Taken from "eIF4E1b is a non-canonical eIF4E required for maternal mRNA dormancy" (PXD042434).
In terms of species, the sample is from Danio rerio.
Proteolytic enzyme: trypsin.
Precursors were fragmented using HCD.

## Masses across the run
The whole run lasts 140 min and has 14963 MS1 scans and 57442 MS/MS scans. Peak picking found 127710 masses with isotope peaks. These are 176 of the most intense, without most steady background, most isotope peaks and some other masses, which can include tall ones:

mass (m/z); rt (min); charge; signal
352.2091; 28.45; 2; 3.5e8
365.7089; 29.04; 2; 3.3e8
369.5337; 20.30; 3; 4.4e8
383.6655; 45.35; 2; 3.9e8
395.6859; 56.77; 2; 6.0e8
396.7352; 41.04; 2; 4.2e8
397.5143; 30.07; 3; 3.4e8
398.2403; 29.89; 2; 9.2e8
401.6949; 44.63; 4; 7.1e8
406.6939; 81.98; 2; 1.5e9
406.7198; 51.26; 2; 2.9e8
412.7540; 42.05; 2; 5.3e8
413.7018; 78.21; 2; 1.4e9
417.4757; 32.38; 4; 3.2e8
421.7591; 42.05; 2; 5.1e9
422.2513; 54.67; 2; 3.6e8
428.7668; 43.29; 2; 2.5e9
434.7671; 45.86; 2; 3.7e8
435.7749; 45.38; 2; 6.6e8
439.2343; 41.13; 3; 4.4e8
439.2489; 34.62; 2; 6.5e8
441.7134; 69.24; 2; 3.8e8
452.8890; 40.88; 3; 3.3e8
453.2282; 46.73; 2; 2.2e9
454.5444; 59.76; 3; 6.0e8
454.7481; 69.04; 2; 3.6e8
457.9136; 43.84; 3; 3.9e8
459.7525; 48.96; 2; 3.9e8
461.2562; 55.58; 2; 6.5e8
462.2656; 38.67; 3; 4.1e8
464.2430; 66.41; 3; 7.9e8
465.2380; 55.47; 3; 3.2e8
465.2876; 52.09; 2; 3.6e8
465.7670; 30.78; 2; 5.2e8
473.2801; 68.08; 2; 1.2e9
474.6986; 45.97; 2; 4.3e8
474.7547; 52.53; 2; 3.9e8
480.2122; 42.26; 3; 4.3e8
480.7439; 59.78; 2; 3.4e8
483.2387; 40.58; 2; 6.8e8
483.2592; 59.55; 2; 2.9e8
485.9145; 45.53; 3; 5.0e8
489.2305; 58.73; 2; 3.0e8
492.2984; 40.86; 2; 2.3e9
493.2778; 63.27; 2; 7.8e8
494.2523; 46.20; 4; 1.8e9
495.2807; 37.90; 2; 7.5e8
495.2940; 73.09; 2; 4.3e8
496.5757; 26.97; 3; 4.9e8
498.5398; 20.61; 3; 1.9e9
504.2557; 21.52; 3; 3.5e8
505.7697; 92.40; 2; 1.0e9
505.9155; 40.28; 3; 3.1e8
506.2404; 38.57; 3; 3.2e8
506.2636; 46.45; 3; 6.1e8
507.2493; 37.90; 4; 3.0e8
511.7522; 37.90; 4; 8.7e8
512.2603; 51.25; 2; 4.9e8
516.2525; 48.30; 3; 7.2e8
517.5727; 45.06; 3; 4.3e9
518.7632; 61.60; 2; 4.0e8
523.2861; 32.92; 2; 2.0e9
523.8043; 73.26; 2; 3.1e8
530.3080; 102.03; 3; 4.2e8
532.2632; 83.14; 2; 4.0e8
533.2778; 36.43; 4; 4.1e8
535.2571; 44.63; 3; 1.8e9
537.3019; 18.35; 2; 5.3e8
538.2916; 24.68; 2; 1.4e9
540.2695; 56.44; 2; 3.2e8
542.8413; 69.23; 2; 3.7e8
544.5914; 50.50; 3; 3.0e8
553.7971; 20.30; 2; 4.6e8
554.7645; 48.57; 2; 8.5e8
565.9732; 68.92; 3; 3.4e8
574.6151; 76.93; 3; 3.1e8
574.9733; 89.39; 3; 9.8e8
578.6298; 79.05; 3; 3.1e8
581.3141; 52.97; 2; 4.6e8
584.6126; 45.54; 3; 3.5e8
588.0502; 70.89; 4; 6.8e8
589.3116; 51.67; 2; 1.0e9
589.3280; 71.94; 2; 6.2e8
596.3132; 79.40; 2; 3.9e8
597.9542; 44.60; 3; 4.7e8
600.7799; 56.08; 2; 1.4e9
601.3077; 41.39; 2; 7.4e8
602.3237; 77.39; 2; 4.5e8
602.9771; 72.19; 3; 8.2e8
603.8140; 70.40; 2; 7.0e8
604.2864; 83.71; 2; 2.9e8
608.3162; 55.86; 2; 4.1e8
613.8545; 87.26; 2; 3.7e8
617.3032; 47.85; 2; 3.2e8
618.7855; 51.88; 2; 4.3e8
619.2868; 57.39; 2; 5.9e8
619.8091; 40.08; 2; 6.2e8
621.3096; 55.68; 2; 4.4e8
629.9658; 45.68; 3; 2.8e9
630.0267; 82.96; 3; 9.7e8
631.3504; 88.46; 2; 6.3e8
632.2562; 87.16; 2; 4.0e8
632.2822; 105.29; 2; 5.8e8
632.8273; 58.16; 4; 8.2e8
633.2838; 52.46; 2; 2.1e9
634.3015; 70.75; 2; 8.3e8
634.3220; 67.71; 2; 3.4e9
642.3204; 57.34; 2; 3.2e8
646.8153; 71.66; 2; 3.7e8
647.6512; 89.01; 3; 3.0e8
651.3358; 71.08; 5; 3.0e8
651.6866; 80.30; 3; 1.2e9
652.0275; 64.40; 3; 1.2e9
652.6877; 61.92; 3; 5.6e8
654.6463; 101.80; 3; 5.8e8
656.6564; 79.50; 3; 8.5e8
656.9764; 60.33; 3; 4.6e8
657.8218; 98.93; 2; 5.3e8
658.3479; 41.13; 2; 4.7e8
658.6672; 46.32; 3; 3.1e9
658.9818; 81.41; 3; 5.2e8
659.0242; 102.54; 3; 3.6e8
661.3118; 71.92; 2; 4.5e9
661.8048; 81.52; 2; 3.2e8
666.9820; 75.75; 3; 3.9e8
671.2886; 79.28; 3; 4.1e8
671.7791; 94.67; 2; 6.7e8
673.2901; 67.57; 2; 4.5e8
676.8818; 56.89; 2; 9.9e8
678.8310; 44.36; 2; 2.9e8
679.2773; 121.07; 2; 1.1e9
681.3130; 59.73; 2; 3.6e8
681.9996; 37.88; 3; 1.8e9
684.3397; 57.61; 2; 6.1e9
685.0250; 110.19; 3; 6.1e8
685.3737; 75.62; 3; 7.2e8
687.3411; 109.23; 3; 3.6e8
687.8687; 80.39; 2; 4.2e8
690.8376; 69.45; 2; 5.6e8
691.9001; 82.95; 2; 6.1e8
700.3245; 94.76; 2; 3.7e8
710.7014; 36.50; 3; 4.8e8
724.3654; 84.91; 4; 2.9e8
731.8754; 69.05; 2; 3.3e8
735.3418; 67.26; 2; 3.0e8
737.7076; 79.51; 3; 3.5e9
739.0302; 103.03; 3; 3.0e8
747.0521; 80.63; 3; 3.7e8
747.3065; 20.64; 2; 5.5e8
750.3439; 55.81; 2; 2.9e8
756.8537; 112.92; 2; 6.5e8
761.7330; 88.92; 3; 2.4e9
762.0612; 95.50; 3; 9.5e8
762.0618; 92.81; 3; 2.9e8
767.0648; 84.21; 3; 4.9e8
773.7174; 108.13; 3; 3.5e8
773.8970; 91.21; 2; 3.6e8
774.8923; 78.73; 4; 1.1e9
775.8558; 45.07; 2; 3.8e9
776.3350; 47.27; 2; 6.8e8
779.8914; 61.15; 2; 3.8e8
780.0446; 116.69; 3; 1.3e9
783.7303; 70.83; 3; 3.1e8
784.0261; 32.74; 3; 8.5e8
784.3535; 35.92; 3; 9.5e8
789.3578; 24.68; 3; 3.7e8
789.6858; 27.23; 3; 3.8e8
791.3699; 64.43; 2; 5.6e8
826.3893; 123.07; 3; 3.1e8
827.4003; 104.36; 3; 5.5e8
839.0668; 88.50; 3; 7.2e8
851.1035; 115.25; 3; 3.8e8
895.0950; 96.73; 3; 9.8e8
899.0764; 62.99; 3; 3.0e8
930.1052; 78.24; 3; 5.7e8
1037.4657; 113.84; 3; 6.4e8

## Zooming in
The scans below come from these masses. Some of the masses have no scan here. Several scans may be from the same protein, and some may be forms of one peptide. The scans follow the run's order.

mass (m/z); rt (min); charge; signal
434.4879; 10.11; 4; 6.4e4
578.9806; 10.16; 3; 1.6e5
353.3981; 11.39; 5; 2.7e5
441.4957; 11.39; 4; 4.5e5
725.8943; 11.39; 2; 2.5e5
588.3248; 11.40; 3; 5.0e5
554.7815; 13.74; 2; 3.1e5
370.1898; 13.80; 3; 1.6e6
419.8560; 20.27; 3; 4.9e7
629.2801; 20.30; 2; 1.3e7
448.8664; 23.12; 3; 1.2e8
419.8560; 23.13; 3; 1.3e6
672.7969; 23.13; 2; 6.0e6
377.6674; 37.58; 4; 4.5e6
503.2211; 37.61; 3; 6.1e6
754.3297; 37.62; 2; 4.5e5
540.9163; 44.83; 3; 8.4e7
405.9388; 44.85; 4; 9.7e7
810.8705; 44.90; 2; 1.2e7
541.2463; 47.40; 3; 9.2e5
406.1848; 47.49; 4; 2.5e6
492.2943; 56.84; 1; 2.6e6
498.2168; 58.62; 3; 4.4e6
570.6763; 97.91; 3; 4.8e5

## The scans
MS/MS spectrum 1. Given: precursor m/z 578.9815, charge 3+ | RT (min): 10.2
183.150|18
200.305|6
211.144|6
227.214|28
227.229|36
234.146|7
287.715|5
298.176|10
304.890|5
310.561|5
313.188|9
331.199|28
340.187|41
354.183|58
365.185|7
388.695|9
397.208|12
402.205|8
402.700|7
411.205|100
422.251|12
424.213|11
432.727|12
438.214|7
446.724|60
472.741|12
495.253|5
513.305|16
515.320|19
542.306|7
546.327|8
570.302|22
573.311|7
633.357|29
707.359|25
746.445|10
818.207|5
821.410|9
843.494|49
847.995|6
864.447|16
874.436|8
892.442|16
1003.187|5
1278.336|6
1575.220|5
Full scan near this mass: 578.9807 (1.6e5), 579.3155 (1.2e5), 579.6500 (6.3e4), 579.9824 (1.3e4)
Leading candidate: TGSRPAHNAPISSKPSK
Confidence in the match: firm, 99%
Annotated peaks: 411.205: b(8)^2 | 446.724: b(9)^2 | 354.183: b(7)^2 | 843.494: y(8) | 633.357: y(6) | 331.199: y(3) | 707.359: b(7) | 570.302: b(6) | 183.150: PI-28 internal | 513.305: PISSK internal | 864.447: a(9) | 892.442: b(9) | 422.251: y(8)^2 | 746.445: y(7) | 298.176: PIS internal | 821.410: b(8) | 313.188: y(3)-18 | 546.327: y(5) | 874.436: b(9)-18 | 573.311: precursor-17^3 | 542.306: a(6) | 438.214: b(9)-17^2 | 234.146: y(2) | 211.144: PI internal | 495.253: b(10)^2

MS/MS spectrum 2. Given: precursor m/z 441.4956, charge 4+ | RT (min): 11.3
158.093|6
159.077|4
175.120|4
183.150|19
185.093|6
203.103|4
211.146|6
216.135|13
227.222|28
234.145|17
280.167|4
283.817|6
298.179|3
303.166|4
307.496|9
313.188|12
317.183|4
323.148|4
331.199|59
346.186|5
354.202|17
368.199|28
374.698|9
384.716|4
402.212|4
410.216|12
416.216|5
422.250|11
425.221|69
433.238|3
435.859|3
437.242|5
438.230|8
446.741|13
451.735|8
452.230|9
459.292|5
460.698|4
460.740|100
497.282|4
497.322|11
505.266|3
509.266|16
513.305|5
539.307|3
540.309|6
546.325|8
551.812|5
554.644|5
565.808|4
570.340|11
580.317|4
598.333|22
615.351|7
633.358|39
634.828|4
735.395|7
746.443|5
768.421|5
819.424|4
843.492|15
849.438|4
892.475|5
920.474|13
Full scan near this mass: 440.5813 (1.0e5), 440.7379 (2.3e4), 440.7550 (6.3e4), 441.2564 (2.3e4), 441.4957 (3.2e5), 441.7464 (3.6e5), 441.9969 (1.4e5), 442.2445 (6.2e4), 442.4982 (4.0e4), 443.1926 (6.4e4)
Leading candidate: TGSRPVHNAPISSKPSK
Confidence in the match: firm, 99%
Annotated peaks: 460.740: b(9)^2 | 425.221: b(8)^2 | 331.199: y(3) | 633.358: y(6) | 368.199: b(7)^2 | 598.333: b(6) | 183.150: PI-28 internal | 234.145: y(2) | 509.266: b(10)^2 | 843.492: y(8) | 920.474: b(9) | 216.135: y(2)-18 | 313.188: y(3)-18 | 422.250: y(8)^2 | 570.340: a(6) | 307.496: b(9)^3 | 452.230: b(9)-17^2 | 546.325: y(5) | 451.735: b(9)-18^2 | 735.395: b(7) | 615.351: y(6)-18 | 283.817: b(8)^3 | 185.093: PS internal | 211.146: PI internal | 437.242: precursor-17^4 | 892.475: a(9) | 554.644: y(16)^3 | 746.443: y(7) | 513.305: PISSK internal | 416.216: b(8)-18^2 | 459.292: y(4) | 402.212: b(4) | 303.166: SSK internal | 565.808: b(11)^2 | 280.167: PIS-18 internal | 580.317: b(6)-18 | 323.148: HNA internal | 159.077: b(2) | 849.438: b(8) | 317.183: y(6)^2 | 298.179: PIS internal

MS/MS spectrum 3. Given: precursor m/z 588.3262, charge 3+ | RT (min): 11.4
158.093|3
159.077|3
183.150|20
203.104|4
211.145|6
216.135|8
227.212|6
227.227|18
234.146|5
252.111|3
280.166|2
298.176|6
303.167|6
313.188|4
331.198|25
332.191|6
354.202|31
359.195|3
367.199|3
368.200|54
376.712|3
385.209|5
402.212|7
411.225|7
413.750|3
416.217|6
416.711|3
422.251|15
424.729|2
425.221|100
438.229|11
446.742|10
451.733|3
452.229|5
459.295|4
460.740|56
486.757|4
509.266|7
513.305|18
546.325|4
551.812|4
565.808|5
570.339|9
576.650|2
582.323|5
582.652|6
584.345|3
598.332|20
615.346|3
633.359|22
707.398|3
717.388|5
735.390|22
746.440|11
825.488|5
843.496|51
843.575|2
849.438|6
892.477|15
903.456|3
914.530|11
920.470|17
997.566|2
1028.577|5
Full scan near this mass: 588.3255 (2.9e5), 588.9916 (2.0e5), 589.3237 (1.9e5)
The same neutral mass as scan 2, at another charge and at about the same time. Recurring here: that scan's y(2), y(3), y(4), y(5), y(6), y(7), y(8) and y(8)^2.
Leading candidate: TGSRPVHNAPISSKPSK
Confidence in the match: firm, 99%
Annotated peaks: 425.221: b(8)^2 | 460.740: b(9)^2 | 368.200: b(7)^2 | 843.496: y(8) | 331.198: y(3) | 633.359: y(6) | 735.390: b(7) | 598.332: b(6) | 183.150: PI-28 internal | 513.305: PISSK internal | 920.470: b(9) | 892.477: a(9) | 422.251: y(8)^2 | 746.440: y(7) | 914.530: y(9) | 570.339: a(6) | 216.135: y(2)-18 | 402.212: b(4) | 509.266: b(10)^2 | 849.438: b(8) | 303.167: SSK internal | 211.145: PI internal | 416.217: b(8)-18^2 | 582.652: precursor-17^3 | 298.176: PIS internal | 1028.577: y(10) | 565.808: b(11)^2 | 234.146: y(2) | 385.209: PISS internal | 825.488: y(8)-18 | 582.323: precursor-18^3 | 452.229: b(9)-17^2 | 546.325: y(5) | 313.188: y(3)-18 | 459.295: y(4) | 252.111: HN internal | 359.195: b(7)-18^2 | 451.733: b(9)-18^2 | 416.711: b(8)-17^2 | 707.398: a(7) | 615.346: y(6)-18 | 159.077: b(2) | 280.166: PIS-18 internal

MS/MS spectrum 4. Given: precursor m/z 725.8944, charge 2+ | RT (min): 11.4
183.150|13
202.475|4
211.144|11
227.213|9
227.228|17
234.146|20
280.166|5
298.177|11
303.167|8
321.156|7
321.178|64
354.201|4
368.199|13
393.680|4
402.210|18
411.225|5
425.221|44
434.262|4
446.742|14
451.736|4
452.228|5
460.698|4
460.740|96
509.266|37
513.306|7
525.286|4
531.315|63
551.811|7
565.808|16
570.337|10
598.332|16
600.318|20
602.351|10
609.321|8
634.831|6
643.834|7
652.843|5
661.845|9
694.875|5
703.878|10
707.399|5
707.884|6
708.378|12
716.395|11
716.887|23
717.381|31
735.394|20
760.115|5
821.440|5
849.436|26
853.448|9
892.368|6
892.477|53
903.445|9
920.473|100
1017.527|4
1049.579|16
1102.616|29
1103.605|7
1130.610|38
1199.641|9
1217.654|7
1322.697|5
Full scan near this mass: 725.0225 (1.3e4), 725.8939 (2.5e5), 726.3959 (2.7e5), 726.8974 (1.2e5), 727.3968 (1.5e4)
Against scan 2, the neutral mass is about 312.18 Da lighter. The peaks in common include that scan's b(7)^2, b(8), b(8)^2, b(9), b(9)^2, b(10)^2, b(11)^2 and y(2). Shifted by that mass: that scan's y(6) to 321.178 (y(3) here), y(7) to 434.262 (y(4) here), y(8) to 531.315 (y(5) here).
Leading candidate: TGSRPVHNAPISSK
Confidence in the match: firm, 99%
Annotated peaks: 920.473: b(9) | 460.740: b(9)^2 | 321.178: y(3) | 531.315: y(5) | 892.477: a(9) | 425.221: b(8)^2 | 1130.610: b(11) | 509.266: b(10)^2 | 717.381: precursor-17^2 | 1102.616: a(11) | 849.436: b(8) | 716.887: precursor-18^2 | 735.394: b(7) | 234.146: y(2) | 600.318: b(12)-18^2 | 402.210: b(4) | 1049.579: y(10) | 565.808: b(11)^2 | 598.332: b(6) | 183.150: PI-28 internal | 368.199: b(7)^2 | 298.177: PIS internal | 716.395: y(7) | 211.144: PI internal | 602.351: y(6) | 570.337: a(6) | 853.448: y(8) | 1199.641: b(12)-18 | 903.445: b(9)-17 | 609.321: b(12)^2 | 303.167: y(3)-18 | 643.834: b(13)-18^2 | 513.306: y(5)-18 | 707.399: a(7) | 652.843: b(13)^2 | 280.166: PIS-18 internal | 452.228: b(9)-17^2 | 821.440: a(8) | 451.736: b(9)-18^2 | 1017.527: b(10) | 434.262: y(4) | 525.286: y(10)^2

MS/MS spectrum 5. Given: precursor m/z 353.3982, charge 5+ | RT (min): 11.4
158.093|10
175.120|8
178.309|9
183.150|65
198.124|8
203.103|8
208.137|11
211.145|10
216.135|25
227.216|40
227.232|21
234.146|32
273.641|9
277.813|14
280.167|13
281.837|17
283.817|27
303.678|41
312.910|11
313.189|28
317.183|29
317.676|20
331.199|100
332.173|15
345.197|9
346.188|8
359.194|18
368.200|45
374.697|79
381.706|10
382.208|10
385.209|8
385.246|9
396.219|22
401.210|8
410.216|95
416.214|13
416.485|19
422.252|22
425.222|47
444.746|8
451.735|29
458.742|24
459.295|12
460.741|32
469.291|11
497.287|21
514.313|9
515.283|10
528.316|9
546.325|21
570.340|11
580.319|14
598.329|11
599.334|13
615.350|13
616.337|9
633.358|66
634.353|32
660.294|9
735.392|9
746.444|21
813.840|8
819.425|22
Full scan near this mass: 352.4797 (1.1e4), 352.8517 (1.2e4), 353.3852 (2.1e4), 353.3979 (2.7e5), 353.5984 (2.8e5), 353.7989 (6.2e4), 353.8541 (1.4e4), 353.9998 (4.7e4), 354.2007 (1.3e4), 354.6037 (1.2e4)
Same neutral mass as scan 2, at another charge and at about the same time. Recurring here: scan 2's y(2), y(3), y(4), y(5), y(6), y(6)^2, y(7) and y(8)^2.
Leading candidate: TGSRPVHNAPISSKPSK
Confidence in the match: firm, 99%
Annotated peaks: 331.199: y(3) | 633.358: y(6) | 183.150: PI-28 internal | 425.222: b(8)^2 | 368.200: b(7)^2 | 460.741: b(9)^2 | 234.146: y(2) | 451.735: b(9)-18^2 | 317.183: y(6)^2 | 313.189: y(3)-18 | 283.817: b(8)^3 | 216.135: y(2)-18 | 422.252: y(8)^2 | 746.444: y(7) | 546.325: y(5) | 359.194: b(7)-18^2 | 281.837: y(8)^3 | 580.319: b(6)-18 | 416.214: b(8)-18^2 | 615.350: y(6)-18 | 459.295: y(4) | 598.329: b(6) | 570.340: a(6) | 211.145: PI internal | 616.337: y(6)-17 | 528.316: y(5)-18 | 735.392: b(7) | 385.209: PISS internal

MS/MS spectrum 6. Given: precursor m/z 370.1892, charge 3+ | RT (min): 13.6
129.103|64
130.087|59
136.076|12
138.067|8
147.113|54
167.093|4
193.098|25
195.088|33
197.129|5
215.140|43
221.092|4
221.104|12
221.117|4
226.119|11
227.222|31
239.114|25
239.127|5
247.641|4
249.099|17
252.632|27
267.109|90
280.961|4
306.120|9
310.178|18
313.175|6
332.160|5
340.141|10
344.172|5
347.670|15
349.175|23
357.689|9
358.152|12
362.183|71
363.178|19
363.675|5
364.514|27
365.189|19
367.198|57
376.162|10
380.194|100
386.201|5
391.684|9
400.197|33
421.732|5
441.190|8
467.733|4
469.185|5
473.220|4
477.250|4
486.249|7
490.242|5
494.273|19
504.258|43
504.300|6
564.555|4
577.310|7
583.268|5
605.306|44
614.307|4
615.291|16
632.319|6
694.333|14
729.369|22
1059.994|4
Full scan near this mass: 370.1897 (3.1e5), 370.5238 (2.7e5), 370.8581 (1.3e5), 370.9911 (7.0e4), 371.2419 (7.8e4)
Leading candidate: HELPQHGYK
Confidence in the match: firm, 99%
Annotated peaks: 380.194: b(3) | 267.109: b(2) | 362.183: b(3)-18 | 129.103: y(1)-18 | 130.087: y(1)-17 | 367.198: y(3) | 147.113: y(1) | 605.306: b(5) | 504.258: y(4) | 195.088: HG internal | 400.197: b(7)^2 | 364.514: precursor-17^3 | 252.632: y(4)^2 | 239.114: a(2) | 193.098: GY-28 internal | 729.369: y(6) | 365.189: y(6)^2 | 363.178: PQH internal | 310.178: y(2) | 249.099: b(2)-18 | 615.291: y(5)-17 | 358.152: HGY internal | 136.076: Imm-Y | 226.119: PQ internal | 391.684: b(7)-17^2 | 486.249: y(8)^2 | 577.310: a(5) | 632.319: y(5) | 421.732: y(7)^2 | 239.127: b(4)^2 | 583.268: PQHGY internal | 477.250: b(4) | 221.092: GY internal | 167.093: HG-28 internal | 473.220: b(8)-17^2

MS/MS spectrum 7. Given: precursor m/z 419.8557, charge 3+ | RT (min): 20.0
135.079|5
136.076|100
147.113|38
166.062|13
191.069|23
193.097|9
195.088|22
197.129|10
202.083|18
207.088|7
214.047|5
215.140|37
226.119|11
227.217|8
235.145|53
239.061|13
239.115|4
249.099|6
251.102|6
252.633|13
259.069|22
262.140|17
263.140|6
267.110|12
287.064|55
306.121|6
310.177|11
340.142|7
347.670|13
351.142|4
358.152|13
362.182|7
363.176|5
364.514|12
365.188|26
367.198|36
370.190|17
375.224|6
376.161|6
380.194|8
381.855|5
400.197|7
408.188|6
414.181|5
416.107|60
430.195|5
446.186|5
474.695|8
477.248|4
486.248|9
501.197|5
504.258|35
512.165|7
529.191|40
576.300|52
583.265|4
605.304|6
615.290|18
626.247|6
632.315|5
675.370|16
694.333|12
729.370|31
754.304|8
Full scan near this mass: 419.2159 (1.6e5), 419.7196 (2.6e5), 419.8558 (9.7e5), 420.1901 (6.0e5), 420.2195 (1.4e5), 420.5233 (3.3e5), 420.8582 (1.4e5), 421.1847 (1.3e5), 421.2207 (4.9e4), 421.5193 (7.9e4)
Compared with scan 6, this peptide measures about 149.00 Da heavier. The peaks in common include scan 6's y(2), y(3), y(4), y(4)^2, y(5), y(6), y(6)^2 and y(8)^2. Shifted by that mass, divided by the ion's charge: scan 6's b(2) to 416.107 (b(3) here), b(3) to 529.191 (b(4) here), b(4) to 626.247 (b(5) here), b(5) to 754.304 (b(6) here), b(7)^2 to 474.695 (b(8)^2 here).
Leading candidate: C[+45.9877]HELPQHGYK
Confidence in the match: good, 90%
Annotated peaks: 136.076: Imm-Y | 416.107: b(3) | 287.064: b(2) | 529.191: b(4) | 147.113: y(1) | 367.198: y(3) | 504.258: y(4) | 729.370: y(6) | 365.188: y(6)^2 | 259.069: a(2) | 195.088: HG internal | 615.290: y(5)-17 | 370.190: y(9)^3 | 252.633: y(4)^2 | 358.152: HGY internal | 267.110: HE internal | 310.177: y(2) | 226.119: PQ internal | 486.248: y(8)^2 | 474.695: b(8)^2 | 754.304: b(6) | 380.194: HEL internal | 362.182: HEL-18 internal | 626.247: b(5) | 249.099: HE-18 internal | 501.197: a(4) | 446.186: b(7)^2 | 414.181: precursor-17^3 | 363.176: PQH internal | 632.315: y(5) | 477.248: y(8)-18^2 | 239.115: HE-28 internal | 583.265: PQHGY internal

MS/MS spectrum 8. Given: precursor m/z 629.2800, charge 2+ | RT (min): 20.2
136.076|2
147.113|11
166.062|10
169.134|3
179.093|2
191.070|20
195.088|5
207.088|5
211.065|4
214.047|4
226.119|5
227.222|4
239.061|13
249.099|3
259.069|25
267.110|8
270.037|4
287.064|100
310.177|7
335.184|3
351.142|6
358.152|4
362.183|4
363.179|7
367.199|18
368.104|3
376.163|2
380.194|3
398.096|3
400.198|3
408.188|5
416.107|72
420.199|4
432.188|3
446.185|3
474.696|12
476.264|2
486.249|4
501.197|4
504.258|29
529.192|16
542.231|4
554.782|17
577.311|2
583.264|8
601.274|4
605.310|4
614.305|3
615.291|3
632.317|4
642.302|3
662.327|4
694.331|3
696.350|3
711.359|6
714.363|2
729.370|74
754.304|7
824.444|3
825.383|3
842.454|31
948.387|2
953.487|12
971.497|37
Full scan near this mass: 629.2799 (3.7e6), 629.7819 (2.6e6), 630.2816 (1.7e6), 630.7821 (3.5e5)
The same neutral mass as scan 7, at another charge and at about the same time. Recurring here: scan 7's b(8)^2, y(1), y(2), y(3), y(4), y(5), y(6) and y(8)^2.
Leading candidate: C[+45.9877]HELPQHGYK
Confidence in the match: good, 90%
Annotated peaks: 287.064: b(2) | 729.370: y(6) | 416.107: b(3) | 971.497: y(8) | 842.454: y(7) | 504.258: y(4) | 259.069: a(2) | 367.199: y(3) | 554.782: y(9)^2 | 529.192: b(4) | 474.696: b(8)^2 | 953.487: y(8)-18 | 147.113: y(1) | 583.264: PQHGY internal | 267.110: HE internal | 363.179: PQH internal | 310.177: y(2) | 754.304: b(6) | 195.088: HG internal | 226.119: PQ internal | 632.317: y(5) | 358.152: HGY internal | 501.197: a(4) | 486.249: y(8)^2 | 362.183: HEL-18 internal | 420.199: PQHG internal | 615.291: y(5)-17 | 380.194: HEL internal | 446.185: b(7)^2 | 398.096: b(3)-18 | 249.099: HE-18 internal | 136.076: Imm-Y | 948.387: b(8) | 476.264: LPQH internal

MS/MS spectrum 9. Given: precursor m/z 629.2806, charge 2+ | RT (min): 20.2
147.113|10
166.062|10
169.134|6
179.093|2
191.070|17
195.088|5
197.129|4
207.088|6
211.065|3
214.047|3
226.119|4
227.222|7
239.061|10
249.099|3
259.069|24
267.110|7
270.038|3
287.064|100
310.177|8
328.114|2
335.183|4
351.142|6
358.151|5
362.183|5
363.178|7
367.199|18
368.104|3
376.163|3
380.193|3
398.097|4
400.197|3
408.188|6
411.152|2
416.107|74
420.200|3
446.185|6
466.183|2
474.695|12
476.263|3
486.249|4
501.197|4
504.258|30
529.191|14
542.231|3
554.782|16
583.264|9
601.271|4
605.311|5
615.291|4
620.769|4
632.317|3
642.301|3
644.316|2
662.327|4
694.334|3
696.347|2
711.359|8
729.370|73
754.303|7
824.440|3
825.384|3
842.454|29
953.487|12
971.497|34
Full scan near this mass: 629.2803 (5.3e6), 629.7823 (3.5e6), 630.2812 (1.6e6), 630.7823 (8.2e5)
The same precursor as scan 8 and at about the same time. Recurring here: scan 8's y(3), y(4), y(5), y(6), y(7), y(8), y(8)^2 and y(9)^2.
Leading candidate: C[+45.9877]HELPQHGYK
Confidence in the match: good, 90%
Annotated peaks: 287.064: b(2) | 416.107: b(3) | 729.370: y(6) | 971.497: y(8) | 504.258: y(4) | 842.454: y(7) | 259.069: a(2) | 367.199: y(3) | 554.782: y(9)^2 | 529.191: b(4) | 474.695: b(8)^2 | 953.487: y(8)-18 | 147.113: y(1) | 583.264: PQHGY internal | 310.177: y(2) | 267.110: HE internal | 754.303: b(6) | 363.178: PQH internal | 446.185: b(7)^2 | 195.088: HG internal | 362.183: HEL-18 internal | 358.151: HGY internal | 615.291: y(5)-17 | 226.119: PQ internal | 486.249: y(8)^2 | 398.097: b(3)-18 | 620.769: precursor-17^2 | 501.197: a(4) | 420.200: PQHG internal | 632.317: y(5) | 476.263: LPQH internal | 380.193: HEL internal | 249.099: HE-18 internal | 466.183: b(8)-17^2

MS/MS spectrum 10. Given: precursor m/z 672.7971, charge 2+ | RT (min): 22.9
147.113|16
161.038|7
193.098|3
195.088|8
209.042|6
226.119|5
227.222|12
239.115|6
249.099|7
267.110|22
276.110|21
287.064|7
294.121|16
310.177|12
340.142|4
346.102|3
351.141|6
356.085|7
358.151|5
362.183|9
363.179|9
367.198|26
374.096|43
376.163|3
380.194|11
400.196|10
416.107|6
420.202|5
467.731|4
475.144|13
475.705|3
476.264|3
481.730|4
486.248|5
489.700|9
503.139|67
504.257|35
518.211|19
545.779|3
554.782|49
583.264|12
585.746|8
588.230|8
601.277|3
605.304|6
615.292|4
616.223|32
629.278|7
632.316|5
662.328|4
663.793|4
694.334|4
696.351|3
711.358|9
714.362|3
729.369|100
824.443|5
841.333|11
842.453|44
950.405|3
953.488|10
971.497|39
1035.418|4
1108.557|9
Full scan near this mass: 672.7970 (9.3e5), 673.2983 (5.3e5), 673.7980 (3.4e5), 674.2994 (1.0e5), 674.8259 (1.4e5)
Against scan 9, this peptide measures about 87.03 Da heavier. Recurring here: scan 9's y(3), y(4), y(5), y(6), y(7), y(8), y(8)^2 and y(9)^2. Shifted by that mass, divided by the ion's charge: scan 9's b(2) to 374.096 (b(3) here), b(3) to 503.139 (b(4) here), b(4) to 616.223 (b(5) here), b(6) to 841.333 (b(7) here), b(7)^2 to 489.700 (b(8)^2 here).
Leading candidate: SC[+45.9877]HELPQHGYK
Confidence in the match: good, 90%
Annotated peaks: 729.369: y(6) | 503.139: b(4) | 554.782: y(9)^2 | 842.453: y(7) | 374.096: b(3) | 971.497: y(8) | 504.257: y(4) | 616.223: b(5) | 367.198: y(3) | 267.110: HE internal | 518.211: b(9)^2 | 147.113: y(1) | 475.144: a(4) | 310.177: y(2) | 583.264: PQHGY internal | 380.194: HEL internal | 841.333: b(7) | 953.488: y(8)-18 | 489.700: b(8)^2 | 1108.557: y(9) | 363.179: PQH internal | 362.183: HEL-18 internal | 195.088: HG internal | 588.230: a(5) | 249.099: HE-18 internal | 356.085: b(3)-18 | 287.064: C[+45.9877]H internal | 629.278: y(10)^2 | 416.107: C[+45.9877]HE internal | 239.115: HE-28 internal | 209.042: a(2) | 420.202: PQHG internal | 486.248: y(8)^2 | 226.119: PQ internal | 358.151: HGY internal | 632.316: y(5) | 1035.418: b(9) | 615.292: y(5)-17 | 663.793: precursor-18^2 | 346.102: a(3) | 545.779: y(9)-18^2 | 476.264: LPQH internal

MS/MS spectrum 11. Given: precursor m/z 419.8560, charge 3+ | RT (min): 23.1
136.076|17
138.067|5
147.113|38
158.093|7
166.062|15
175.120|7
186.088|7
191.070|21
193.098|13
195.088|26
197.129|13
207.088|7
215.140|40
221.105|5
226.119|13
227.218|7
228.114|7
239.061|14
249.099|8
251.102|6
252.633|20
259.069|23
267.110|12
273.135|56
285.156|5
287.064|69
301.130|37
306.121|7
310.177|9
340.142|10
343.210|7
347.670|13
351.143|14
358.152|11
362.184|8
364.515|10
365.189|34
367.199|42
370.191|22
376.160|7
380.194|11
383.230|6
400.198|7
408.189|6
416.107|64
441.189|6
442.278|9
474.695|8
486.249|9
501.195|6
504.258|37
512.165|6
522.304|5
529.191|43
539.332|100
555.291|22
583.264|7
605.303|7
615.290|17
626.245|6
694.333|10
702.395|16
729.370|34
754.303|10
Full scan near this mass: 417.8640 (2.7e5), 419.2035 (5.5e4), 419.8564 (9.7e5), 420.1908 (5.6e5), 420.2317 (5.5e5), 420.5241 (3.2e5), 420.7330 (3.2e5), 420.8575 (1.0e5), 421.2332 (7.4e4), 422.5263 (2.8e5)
Same neutral mass as scan 9, at another charge, but 3 min later. The peaks in common include scan 9's b(6), b(8)^2, y(1), y(2), y(3), y(4), y(6) and y(8)^2.
Leading candidate: C[+45.9877]HELPQHGYK
Confidence in the match: good, 90%
Annotated peaks: 287.064: b(2) | 416.107: b(3) | 529.191: b(4) | 367.199: y(3) | 147.113: y(1) | 504.258: y(4) | 365.189: y(6)^2 | 729.370: y(6) | 195.088: HG internal | 259.069: a(2) | 370.191: y(9)^3 | 252.633: y(4)^2 | 615.290: y(5)-17 | 136.076: Imm-Y | 226.119: PQ internal | 267.110: HE internal | 380.194: HEL internal | 358.152: HGY internal | 754.303: b(6) | 310.177: y(2) | 486.249: y(8)^2 | 249.099: HE-18 internal | 474.695: b(8)^2 | 362.184: HEL-18 internal | 583.264: PQHGY internal | 626.245: b(5) | 501.195: a(4)

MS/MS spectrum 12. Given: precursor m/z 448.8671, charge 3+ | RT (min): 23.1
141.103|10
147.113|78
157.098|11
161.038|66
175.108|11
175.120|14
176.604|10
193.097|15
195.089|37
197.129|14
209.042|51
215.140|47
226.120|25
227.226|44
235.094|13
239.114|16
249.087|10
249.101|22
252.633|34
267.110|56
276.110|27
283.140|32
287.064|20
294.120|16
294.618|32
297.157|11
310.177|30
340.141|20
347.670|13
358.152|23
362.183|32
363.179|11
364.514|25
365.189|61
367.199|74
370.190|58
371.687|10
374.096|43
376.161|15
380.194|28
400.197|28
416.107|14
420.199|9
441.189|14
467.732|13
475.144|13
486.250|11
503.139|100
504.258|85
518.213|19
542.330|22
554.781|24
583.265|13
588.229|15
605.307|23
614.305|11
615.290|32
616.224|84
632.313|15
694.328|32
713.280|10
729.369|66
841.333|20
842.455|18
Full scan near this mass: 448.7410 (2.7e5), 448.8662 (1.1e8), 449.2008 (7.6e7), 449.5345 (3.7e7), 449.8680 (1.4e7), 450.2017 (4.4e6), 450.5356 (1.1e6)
Same neutral mass as scan 10, in a different charge state and at about the same time. Recurring here: scan 10's y(2), y(3), y(4), y(5), y(6), y(7), y(8)^2 and y(9)^2.
Leading candidate: SC[+45.9877]HELPQHGYK
Confidence in the match: good, 90%
Annotated peaks: 503.139: b(4) | 504.258: y(4) | 616.224: b(5) | 147.113: y(1) | 367.199: y(3) | 729.369: y(6) | 365.189: y(6)^2 | 370.190: y(9)^3 | 267.110: HE internal | 209.042: a(2) | 374.096: b(3) | 195.089: HG internal | 252.633: y(4)^2 | 615.290: y(5)-17 | 362.183: HEL-18 internal | 310.177: y(2) | 380.194: HEL internal | 226.120: PQ internal | 554.781: y(9)^2 | 358.152: HGY internal | 249.101: HE-18 internal | 287.064: C[+45.9877]H internal | 841.333: b(7) | 518.213: b(9)^2 | 842.455: y(7) | 239.114: HE-28 internal | 632.313: y(5) | 588.229: a(5) | 416.107: C[+45.9877]HE internal | 583.265: PQHGY internal | 475.144: a(4) | 486.250: y(8)^2 | 363.179: PQH internal | 713.280: b(6) | 420.199: PQHG internal

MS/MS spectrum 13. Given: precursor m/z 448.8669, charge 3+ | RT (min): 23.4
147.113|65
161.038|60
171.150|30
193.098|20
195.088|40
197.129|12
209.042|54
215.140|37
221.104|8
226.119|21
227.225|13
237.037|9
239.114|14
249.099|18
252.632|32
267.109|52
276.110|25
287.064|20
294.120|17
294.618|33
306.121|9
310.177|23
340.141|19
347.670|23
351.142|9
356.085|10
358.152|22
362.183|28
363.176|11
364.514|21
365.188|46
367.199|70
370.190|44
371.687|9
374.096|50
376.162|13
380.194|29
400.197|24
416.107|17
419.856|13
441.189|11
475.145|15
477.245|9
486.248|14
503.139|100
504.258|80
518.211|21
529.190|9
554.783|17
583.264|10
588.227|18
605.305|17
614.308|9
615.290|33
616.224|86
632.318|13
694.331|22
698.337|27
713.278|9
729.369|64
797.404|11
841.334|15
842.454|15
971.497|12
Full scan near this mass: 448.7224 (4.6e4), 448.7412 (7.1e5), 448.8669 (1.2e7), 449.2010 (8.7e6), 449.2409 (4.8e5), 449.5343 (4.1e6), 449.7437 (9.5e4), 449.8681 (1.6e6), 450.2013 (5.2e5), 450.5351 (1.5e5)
The same precursor as scan 12 and at about the same time. Shared peaks include that scan's y(4)^2, y(5), y(6), y(6)^2, y(7), y(8)^2, y(9)^2 and y(9)^3.
Leading candidate: SC[+45.9877]HELPQHGYK
Confidence in the match: good, 90%
Annotated peaks: 503.139: b(4) | 616.224: b(5) | 504.258: y(4) | 367.199: y(3) | 147.113: y(1) | 729.369: y(6) | 209.042: a(2) | 267.109: HE internal | 374.096: b(3) | 365.188: y(6)^2 | 370.190: y(9)^3 | 195.088: HG internal | 615.290: y(5)-17 | 252.632: y(4)^2 | 380.194: HEL internal | 362.183: HEL-18 internal | 310.177: y(2) | 358.152: HGY internal | 518.211: b(9)^2 | 226.119: PQ internal | 287.064: C[+45.9877]H internal | 249.099: HE-18 internal | 588.227: a(5) | 554.783: y(9)^2 | 416.107: C[+45.9877]HE internal | 842.454: y(7) | 475.145: a(4) | 841.334: b(7) | 486.248: y(8)^2 | 239.114: HE-28 internal | 419.856: y(10)^3 | 632.318: y(5) | 971.497: y(8) | 363.176: PQH internal | 583.264: PQHGY internal | 356.085: b(3)-18 | 477.245: y(8)-18^2 | 237.037: b(2) | 529.190: C[+45.9877]HEL internal | 713.278: b(6)

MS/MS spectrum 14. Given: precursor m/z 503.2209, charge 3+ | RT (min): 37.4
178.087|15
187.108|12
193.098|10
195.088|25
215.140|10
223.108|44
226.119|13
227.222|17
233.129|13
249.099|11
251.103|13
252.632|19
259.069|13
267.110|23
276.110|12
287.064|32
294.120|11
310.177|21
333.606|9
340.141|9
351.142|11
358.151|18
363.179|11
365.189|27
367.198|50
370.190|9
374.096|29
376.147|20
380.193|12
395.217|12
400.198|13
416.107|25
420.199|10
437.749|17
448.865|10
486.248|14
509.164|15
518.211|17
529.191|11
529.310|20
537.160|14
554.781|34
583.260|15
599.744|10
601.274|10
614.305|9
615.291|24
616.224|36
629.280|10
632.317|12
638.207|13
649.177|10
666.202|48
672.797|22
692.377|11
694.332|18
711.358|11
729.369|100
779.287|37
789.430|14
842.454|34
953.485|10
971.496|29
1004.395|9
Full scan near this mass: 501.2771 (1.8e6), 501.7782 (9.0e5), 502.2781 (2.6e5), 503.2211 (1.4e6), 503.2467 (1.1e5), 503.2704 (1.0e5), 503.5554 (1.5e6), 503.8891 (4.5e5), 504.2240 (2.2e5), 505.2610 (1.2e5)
Compared with scan 10, the neutral mass is about 163.06 Da heavier. The peaks in common include scan 10's y(3), y(5), y(6), y(7), y(8), y(8)^2, y(9)^2 and y(10)^2. Moved by the same mass, divided by the ion's charge: scan 10's b(3) to 537.160 (b(4) here), b(4) to 666.202 (b(5) here), b(5) to 779.287 (b(6) here), b(7) to 1004.395 (b(8) here), b(9)^2 to 599.744 (b(10)^2 here).
Leading candidate: YSC[+45.9877]HELPQHGYK
Confidence in the match: good, 90%
Annotated peaks: 729.369: y(6) | 367.198: y(3) | 666.202: b(5) | 223.108: a(2) | 779.287: b(6) | 554.781: y(9)^2 | 842.454: y(7) | 287.064: C[+45.9877]H internal | 374.096: SC[+45.9877]H internal | 971.496: y(8) | 365.189: y(6)^2 | 195.088: HG internal | 416.107: C[+45.9877]HE internal | 615.291: y(5)-17 | 267.110: HE internal | 672.797: y(11)^2 | 310.177: y(2) | 252.632: y(4)^2 | 358.151: HGY internal | 509.164: a(4) | 583.260: PQHGY internal | 486.248: y(8)^2 | 537.160: b(4) | 251.103: b(2) | 226.119: PQ internal | 259.069: C[+45.9877]H-28 internal | 638.207: a(5) | 632.317: y(5) | 380.193: HEL internal | 249.099: HE-18 internal | 529.191: C[+45.9877]HEL internal | 363.179: PQH internal | 953.485: y(8)-18 | 448.865: y(11)^3 | 599.744: b(10)^2 | 629.280: y(10)^2 | 420.199: PQHG internal | 370.190: y(9)^3 | 333.606: b(5)^2 | 1004.395: b(8)

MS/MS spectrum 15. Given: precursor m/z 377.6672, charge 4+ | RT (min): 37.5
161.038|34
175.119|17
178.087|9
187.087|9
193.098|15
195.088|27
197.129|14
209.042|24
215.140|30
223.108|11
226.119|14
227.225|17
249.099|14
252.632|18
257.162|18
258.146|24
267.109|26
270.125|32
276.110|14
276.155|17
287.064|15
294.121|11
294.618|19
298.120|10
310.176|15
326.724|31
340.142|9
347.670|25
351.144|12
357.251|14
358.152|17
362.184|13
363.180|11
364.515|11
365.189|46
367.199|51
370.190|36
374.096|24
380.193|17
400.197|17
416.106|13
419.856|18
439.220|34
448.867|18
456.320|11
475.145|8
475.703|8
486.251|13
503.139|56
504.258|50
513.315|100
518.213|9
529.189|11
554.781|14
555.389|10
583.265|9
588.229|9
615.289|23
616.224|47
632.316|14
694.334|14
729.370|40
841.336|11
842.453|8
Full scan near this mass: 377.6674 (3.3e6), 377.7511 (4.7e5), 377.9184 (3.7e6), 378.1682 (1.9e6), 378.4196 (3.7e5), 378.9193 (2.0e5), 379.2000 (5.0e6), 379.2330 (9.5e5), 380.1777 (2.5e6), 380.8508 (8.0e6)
Same neutral mass as scan 14, in a different charge state and at about the same time. The peaks in common include that scan's y(5), y(6), y(6)^2, y(7), y(8)^2, y(9)^2, y(9)^3 and y(11)^3.
Leading candidate: YSC[+45.9877]HELPQHGYK
Confidence in the match: good, 90%
Annotated peaks: 503.139: SC[+45.9877]HE internal | 367.199: y(3) | 504.258: y(4) | 365.189: y(6)^2 | 729.370: y(6) | 370.190: y(9)^3 | 374.096: SC[+45.9877]H internal | 615.289: y(5)-17 | 448.867: y(11)^3 | 252.632: y(4)^2 | 419.856: y(10)^3 | 380.193: HEL internal | 358.152: HGY internal | 310.176: y(2) | 554.781: y(9)^2 | 632.316: y(5) | 362.184: HEL-18 internal | 416.106: C[+45.9877]HE internal | 486.251: y(8)^2 | 223.108: a(2) | 363.180: PQH internal | 529.189: C[+45.9877]HEL internal | 583.265: PQHGY internal | 842.453: y(7)

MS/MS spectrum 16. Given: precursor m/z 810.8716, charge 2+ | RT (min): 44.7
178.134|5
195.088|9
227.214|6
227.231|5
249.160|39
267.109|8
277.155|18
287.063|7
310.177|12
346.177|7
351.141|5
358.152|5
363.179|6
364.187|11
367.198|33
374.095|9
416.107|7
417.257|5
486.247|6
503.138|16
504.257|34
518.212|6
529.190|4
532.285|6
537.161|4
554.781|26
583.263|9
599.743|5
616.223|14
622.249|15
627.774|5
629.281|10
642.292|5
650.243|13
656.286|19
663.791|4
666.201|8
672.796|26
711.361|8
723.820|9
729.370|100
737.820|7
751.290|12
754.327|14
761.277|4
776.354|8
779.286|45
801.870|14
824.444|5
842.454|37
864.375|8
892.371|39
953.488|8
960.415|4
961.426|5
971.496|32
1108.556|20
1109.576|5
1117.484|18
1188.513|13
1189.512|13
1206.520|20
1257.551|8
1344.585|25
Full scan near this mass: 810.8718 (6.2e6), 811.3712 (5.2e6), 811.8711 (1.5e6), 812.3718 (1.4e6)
Compared with scan 14, the neutral mass is about 113.09 Da heavier. Recurring here: scan 14's y(3), y(6), y(7), y(8), y(8)^2, y(9)^2, y(10)^2 and y(11)^2. Moved by the same mass: scan 14's b(2) to 364.187 (b(3) here), b(4) to 650.243 (b(5) here), b(5) to 779.286 (b(6) here), b(6) to 892.371 (b(7) here), b(8) to 1117.484 (b(9) here).
Leading candidate: LYSC[+45.9877]HELPQHGYK
Confidence in the match: good, 90%
Annotated peaks: 729.370: y(6) | 779.286: b(6) | 892.371: b(7) | 249.160: a(2) | 842.454: y(7) | 504.257: y(4) | 367.198: y(3) | 971.496: y(8) | 672.796: y(11)^2 | 554.781: y(9)^2 | 1344.585: y(11) | 1108.556: y(9) | 656.286: b(11)^2 | 1117.484: b(9) | 277.155: b(2) | 503.138: SC[+45.9877]HE internal | 622.249: a(5) | 801.870: precursor-18^2 | 754.327: y(12)^2 | 650.243: b(5) | 310.177: y(2) | 751.290: a(6) | 364.187: b(3) | 629.281: y(10)^2 | 374.095: SC[+45.9877]H internal | 195.088: HG internal | 583.263: PQHGY internal | 953.488: y(8)-18 | 267.109: HE internal | 864.375: a(7) | 1257.551: y(10) | 287.063: C[+45.9877]H internal | 737.820: b(12)^2 | 346.177: b(3)-18 | 416.107: C[+45.9877]HE internal | 486.247: y(8)^2 | 363.179: PQH internal | 627.774: b(10)^2 | 358.152: HGY internal | 663.791: y(11)-18^2 | 537.161: YSC[+45.9877]H internal | 529.190: C[+45.9877]HEL internal | 761.277: b(6)-18

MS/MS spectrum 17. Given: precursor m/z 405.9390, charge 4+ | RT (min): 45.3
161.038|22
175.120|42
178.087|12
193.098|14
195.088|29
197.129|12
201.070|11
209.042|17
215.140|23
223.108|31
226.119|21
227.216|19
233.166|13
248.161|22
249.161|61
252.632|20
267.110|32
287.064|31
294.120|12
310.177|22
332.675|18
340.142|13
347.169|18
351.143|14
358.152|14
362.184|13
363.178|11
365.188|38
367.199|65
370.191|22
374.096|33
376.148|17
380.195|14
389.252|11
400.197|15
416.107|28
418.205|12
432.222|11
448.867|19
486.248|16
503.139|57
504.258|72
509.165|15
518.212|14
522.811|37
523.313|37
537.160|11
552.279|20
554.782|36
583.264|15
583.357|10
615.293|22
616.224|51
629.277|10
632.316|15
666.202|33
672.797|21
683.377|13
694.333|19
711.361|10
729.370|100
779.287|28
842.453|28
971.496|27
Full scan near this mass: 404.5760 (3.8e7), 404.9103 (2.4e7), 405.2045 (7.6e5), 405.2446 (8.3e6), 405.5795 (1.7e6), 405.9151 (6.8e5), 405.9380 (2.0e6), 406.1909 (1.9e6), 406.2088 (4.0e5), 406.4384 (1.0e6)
The same neutral mass as scan 16, in a different charge state. Recurring here: that scan's y(4), y(6), y(7), y(8), y(8)^2, y(9)^2, y(10)^2 and y(11)^2.
Leading candidate: LYSC[+45.9877]HELPQHGYK
Confidence in the match: good, 90%
Annotated peaks: 729.370: y(6) | 504.258: y(4) | 367.199: y(3) | 249.161: a(2) | 503.139: SC[+45.9877]HE internal | 365.188: y(6)^2 | 554.782: y(9)^2 | 374.096: SC[+45.9877]H internal | 842.453: y(7) | 416.107: C[+45.9877]HE internal | 779.287: b(6) | 971.496: y(8) | 370.191: y(9)^3 | 615.293: y(5)-17 | 310.177: y(2) | 672.797: y(11)^2 | 252.632: y(4)^2 | 448.867: y(11)^3 | 486.248: y(8)^2 | 583.264: PQHGY internal | 632.316: y(5) | 358.152: HGY internal | 380.195: HEL internal | 362.184: HEL-18 internal | 363.178: PQH internal | 537.160: YSC[+45.9877]H internal | 629.277: y(10)^2

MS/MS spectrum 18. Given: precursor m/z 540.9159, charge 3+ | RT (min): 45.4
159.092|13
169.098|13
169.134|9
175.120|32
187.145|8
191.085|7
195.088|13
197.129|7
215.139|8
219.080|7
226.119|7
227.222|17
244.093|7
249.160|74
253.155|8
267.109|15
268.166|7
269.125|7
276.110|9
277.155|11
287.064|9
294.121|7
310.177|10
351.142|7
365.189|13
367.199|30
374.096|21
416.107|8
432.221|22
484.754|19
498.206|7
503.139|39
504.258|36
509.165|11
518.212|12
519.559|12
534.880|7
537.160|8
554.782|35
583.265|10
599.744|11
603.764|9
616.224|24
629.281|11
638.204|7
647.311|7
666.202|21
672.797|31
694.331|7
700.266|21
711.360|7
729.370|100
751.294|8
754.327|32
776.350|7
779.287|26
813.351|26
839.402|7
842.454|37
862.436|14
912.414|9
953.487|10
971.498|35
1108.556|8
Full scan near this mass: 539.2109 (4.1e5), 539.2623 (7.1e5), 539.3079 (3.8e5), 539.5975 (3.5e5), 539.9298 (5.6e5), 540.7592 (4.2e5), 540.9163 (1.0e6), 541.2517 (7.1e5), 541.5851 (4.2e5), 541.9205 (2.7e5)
The same neutral mass as scan 17, in a different charge state and at about the same time. Recurring here: scan 17's y(4), y(6), y(6)^2, y(7), y(8), y(9)^2, y(10)^2 and y(11)^2.
Leading candidate: LYSC[+45.9877]HELPQHGYK
Confidence in the match: good, 90%
Annotated peaks: 729.370: y(6) | 249.160: a(2) | 503.139: SC[+45.9877]HE internal | 842.454: y(7) | 504.258: y(4) | 554.782: y(9)^2 | 971.498: y(8) | 754.327: y(12)^2 | 672.797: y(11)^2 | 367.199: y(3) | 779.287: b(6) | 374.096: SC[+45.9877]H internal | 267.109: HE internal | 365.189: y(6)^2 | 195.088: HG internal | 277.155: b(2) | 629.281: y(10)^2 | 583.265: PQHGY internal | 953.487: y(8)-18 | 310.177: y(2) | 287.064: C[+45.9877]H internal | 416.107: C[+45.9877]HE internal | 1108.556: y(9) | 751.294: a(6) | 537.160: YSC[+45.9877]H internal | 226.119: PQ internal

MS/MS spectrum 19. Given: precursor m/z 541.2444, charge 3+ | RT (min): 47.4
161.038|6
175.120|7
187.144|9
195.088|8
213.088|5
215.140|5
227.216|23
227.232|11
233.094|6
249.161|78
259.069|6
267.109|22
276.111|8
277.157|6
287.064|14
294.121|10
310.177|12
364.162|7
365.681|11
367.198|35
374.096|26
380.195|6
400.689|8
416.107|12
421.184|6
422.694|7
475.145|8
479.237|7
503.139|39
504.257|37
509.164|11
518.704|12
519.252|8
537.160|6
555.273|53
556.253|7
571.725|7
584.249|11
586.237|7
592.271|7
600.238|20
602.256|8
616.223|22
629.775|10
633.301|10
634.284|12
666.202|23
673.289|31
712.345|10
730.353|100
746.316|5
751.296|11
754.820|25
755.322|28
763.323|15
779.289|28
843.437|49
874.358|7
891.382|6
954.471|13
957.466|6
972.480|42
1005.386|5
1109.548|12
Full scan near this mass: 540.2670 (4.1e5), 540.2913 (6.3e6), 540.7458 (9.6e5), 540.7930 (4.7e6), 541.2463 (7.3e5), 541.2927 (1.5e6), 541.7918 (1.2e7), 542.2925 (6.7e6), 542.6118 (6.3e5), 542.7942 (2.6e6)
Against scan 16, this peptide measures about 0.98 Da heavier. The peaks in common include that scan's b(2), b(6), y(2), y(3) and y(4). Moved by the same mass, divided by the ion's charge: that scan's y(6) to 730.353, y(7) to 843.437, y(8) to 972.480, y(9) to 1109.548, y(9)^2 to 555.273.
Leading candidate: LYSC[+45.9877]HELPQ[+0.9840]HGYK
Confidence in the match: good, 90%
Annotated peaks: 730.353: y(6) | 249.161: a(2) | 555.273: y(9)^2 | 843.437: y(7) | 972.480: y(8) | 503.139: SC[+45.9877]HE internal | 504.257: y(4) | 367.198: y(3) | 673.289: y(11)^2 | 779.289: b(6) | 755.322: y(12)^2 iso1 | 374.096: SC[+45.9877]H internal | 754.820: y(12)^2 | 267.109: HE internal | 287.064: C[+45.9877]H internal | 954.471: y(8)-18 | 310.177: y(2) | 416.107: C[+45.9877]HE internal | 1109.548: y(9) | 365.681: y(6)^2 | 584.249: PQ[+0.9840]HGY internal | 751.296: a(6) | 633.301: y(5) | 629.775: y(10)^2 | 195.088: HG internal | 874.358: b(7)-18 | 364.162: PQ[+0.9840]H internal | 537.160: YSC[+45.9877]H internal | 277.157: b(2) | 259.069: C[+45.9877]H-28 internal | 380.195: HEL internal | 421.184: PQ[+0.9840]HG internal

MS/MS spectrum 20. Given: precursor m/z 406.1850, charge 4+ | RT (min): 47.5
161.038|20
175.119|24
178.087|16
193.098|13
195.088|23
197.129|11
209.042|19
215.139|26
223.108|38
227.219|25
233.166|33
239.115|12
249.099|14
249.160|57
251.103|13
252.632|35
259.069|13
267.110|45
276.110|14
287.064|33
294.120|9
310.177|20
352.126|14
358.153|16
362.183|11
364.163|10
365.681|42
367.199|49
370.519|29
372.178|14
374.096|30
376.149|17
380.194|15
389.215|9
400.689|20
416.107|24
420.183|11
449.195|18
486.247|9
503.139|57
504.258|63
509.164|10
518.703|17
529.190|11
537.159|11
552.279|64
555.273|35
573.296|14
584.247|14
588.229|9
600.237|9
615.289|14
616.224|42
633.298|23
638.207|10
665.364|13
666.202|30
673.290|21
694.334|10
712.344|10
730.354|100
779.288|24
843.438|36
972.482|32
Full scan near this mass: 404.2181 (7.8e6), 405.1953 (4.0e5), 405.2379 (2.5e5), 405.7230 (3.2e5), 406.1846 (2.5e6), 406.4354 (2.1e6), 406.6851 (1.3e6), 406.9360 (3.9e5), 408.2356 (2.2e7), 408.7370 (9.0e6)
Same neutral mass as scan 19, at another charge and at about the same time. Shared peaks include that scan's y(4), y(5), y(6), y(6)^2, y(7), y(8), y(9)^2 and y(11)^2.
Leading candidate: LYSC[+45.9877]HELPQ[+0.9840]HGYK
Confidence in the match: good, 90%
Annotated peaks: 730.354: y(6) | 504.258: y(4) | 249.160: a(2) | 503.139: SC[+45.9877]HE internal | 367.199: y(3) | 365.681: y(6)^2 | 843.438: y(7) | 555.273: y(9)^2 | 252.632: y(4)^2 | 972.482: y(8) | 374.096: SC[+45.9877]H internal | 370.519: y(9)^3 | 416.107: C[+45.9877]HE internal | 779.288: b(6) | 633.298: y(5) | 673.290: y(11)^2 | 310.177: y(2) | 449.195: y(11)^3 | 358.153: HGY internal | 380.194: HEL internal | 584.247: PQ[+0.9840]HGY internal | 537.159: YSC[+45.9877]H internal | 362.183: HEL-18 internal | 420.183: y(10)^3 | 529.190: C[+45.9877]HEL internal | 364.163: PQ[+0.9840]H internal | 486.247: y(4)-18

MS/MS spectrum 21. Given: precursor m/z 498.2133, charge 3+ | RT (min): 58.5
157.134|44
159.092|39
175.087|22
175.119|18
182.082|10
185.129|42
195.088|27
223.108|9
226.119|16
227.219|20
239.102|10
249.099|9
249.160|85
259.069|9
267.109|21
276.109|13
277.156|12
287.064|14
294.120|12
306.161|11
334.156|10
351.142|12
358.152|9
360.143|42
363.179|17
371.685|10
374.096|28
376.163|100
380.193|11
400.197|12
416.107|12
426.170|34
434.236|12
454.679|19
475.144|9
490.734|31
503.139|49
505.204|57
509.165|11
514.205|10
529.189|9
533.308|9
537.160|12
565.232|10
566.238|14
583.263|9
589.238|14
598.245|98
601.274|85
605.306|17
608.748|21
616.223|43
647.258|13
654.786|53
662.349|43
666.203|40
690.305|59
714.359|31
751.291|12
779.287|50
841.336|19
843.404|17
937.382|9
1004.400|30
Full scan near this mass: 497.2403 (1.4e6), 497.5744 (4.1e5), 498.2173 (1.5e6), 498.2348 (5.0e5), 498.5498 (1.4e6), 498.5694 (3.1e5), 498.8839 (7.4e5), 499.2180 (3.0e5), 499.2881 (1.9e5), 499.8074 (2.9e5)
Compared with scan 18, the neutral mass is about 128.11 Da lighter. Shared peaks include that scan's b(2) and b(6). Moved by the same mass, divided by the ion's charge: that scan's y(6) to 601.274 (y(5) here), y(7) to 714.359 (y(6) here), y(8) to 843.404 (y(7) here), y(9)^2 to 490.734 (y(8)^2 here), y(10)^2 to 565.232 (y(9)^2 here).
Leading candidate: LYSC[+45.9877]HELPQHGY
Confidence in the match: good, 90%
Annotated peaks: 376.163: y(3) | 601.274: y(5) | 249.160: a(2) | 779.287: b(6) | 503.139: SC[+45.9877]HE internal | 490.734: y(8)^2 | 714.359: y(6) | 374.096: SC[+45.9877]H internal | 608.748: y(10)^2 | 363.179: PQH internal | 843.404: y(7) | 537.160: YSC[+45.9877]H internal | 416.107: C[+45.9877]HE internal | 277.156: b(2) | 751.291: a(6) | 380.193: HEL internal | 239.102: y(2) | 565.232: y(9)^2 | 182.082: y(1) | 529.189: C[+45.9877]HEL internal | 358.152: y(3)-18

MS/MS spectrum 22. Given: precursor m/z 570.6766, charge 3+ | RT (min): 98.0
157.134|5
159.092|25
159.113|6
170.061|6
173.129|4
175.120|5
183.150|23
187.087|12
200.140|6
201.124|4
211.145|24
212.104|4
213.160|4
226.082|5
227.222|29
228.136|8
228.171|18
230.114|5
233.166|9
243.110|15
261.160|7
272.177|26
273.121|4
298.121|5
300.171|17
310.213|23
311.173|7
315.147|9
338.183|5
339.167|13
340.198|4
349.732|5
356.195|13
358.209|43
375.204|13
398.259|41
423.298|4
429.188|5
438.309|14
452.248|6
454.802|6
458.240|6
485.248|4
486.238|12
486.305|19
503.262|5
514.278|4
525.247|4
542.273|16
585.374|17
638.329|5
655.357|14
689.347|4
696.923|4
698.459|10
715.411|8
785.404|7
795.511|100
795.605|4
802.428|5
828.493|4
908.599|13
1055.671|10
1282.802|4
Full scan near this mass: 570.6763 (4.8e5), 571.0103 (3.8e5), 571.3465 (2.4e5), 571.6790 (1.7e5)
Leading candidate: LWQNLFLPIVKPNK
Confidence in the match: firm, 99%
Annotated peaks: 795.511: y(7) | 358.209: y(3) | 398.259: y(7)^2 | 272.177: a(2) | 159.092: Imm-W | 211.145: LP internal | 183.150: LP-28 internal | 310.213: PIV internal | 486.305: y(4) | 228.171: VK internal | 300.171: b(2) | 585.374: y(5) | 542.273: b(4) | 243.110: QN internal | 655.357: b(5) | 438.309: PIVK internal | 356.195: QNL internal | 375.204: NLF internal | 908.599: y(8) | 698.459: y(6) | 1055.671: y(9) | 315.147: WQ internal | 228.136: NL internal | 261.160: y(2) | 785.404: b(6)-17 | 454.802: y(8)^2 | 200.140: NL-28 internal | 802.428: b(6) | 503.262: QNLF internal | 638.329: b(5)-17 | 349.732: y(6)^2 | 429.188: WQN internal | 212.104: PN internal | 1282.802: y(11) | 423.298: LPIV internal | 340.198: y(3)-18 | 525.247: b(4)-17 | 213.160: IV internal | 514.278: a(4)

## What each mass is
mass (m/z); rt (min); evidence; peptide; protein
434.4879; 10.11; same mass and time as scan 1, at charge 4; TGSRPAHNAPISSKPSK; a variant or close relative of Uncharacterized protein LOC751595 precursor (F1QQK6)
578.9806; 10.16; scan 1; TGSRPAHNAPISSKPSK; a variant or close relative of Uncharacterized protein LOC751595 precursor (F1QQK6)
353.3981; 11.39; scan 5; TGSRPVHNAPISSKPSK; Uncharacterized protein LOC751595 precursor (F1QQK6)
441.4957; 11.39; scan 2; TGSRPVHNAPISSKPSK; Uncharacterized protein LOC751595 precursor (F1QQK6)
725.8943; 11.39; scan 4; TGSRPVHNAPISSK; Uncharacterized protein LOC751595 precursor (F1QQK6)
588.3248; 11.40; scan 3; TGSRPVHNAPISSKPSK; Uncharacterized protein LOC751595 precursor (F1QQK6)
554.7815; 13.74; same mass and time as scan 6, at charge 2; HELPQHGYK; Uncharacterized protein LOC751595 precursor (F1QQK6)
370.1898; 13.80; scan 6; HELPQHGYK; Uncharacterized protein LOC751595 precursor (F1QQK6)
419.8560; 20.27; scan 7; C[+45.9877]HELPQHGYK; Uncharacterized protein LOC751595 precursor (F1QQK6)
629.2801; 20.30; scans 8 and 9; C[+45.9877]HELPQHGYK; Uncharacterized protein LOC751595 precursor (F1QQK6)
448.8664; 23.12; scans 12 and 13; SC[+45.9877]HELPQHGYK; Uncharacterized protein LOC751595 precursor (F1QQK6)
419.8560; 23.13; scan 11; C[+45.9877]HELPQHGYK; Uncharacterized protein LOC751595 precursor (F1QQK6)
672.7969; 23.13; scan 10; SC[+45.9877]HELPQHGYK; Uncharacterized protein LOC751595 precursor (F1QQK6)
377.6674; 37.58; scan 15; YSC[+45.9877]HELPQHGYK; Uncharacterized protein LOC751595 precursor (F1QQK6)
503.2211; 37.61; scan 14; YSC[+45.9877]HELPQHGYK; Uncharacterized protein LOC751595 precursor (F1QQK6)
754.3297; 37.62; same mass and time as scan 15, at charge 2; YSC[+45.9877]HELPQHGYK; Uncharacterized protein LOC751595 precursor (F1QQK6)
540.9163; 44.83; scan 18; LYSC[+45.9877]HELPQHGYK; Uncharacterized protein LOC751595 precursor (F1QQK6)
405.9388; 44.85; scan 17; LYSC[+45.9877]HELPQHGYK; Uncharacterized protein LOC751595 precursor (F1QQK6)
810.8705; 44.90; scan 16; LYSC[+45.9877]HELPQHGYK; Uncharacterized protein LOC751595 precursor (F1QQK6)
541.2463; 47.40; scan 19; LYSC[+45.9877]HELPQ[+0.9840]HGYK; Uncharacterized protein LOC751595 precursor (F1QQK6)
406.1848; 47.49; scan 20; LYSC[+45.9877]HELPQ[+0.9840]HGYK; Uncharacterized protein LOC751595 precursor (F1QQK6)
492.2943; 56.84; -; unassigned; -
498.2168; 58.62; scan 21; LYSC[+45.9877]HELPQHGY; Uncharacterized protein LOC751595 precursor (F1QQK6)
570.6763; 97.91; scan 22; LWQNLFLPIVKPNK; Uncharacterized protein LOC751595 precursor (F1QQK6)

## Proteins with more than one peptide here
- Scans 1, 2, 3, 4, 5, 6, 7, 8, 9, 10, 11, 12, 13, 14, 15, 16, 17, 18, 19, 20, 21 and 22: 10 peptides of Uncharacterized protein LOC751595 precursor (zgc:152652, F1QQK6) or of its close relatives.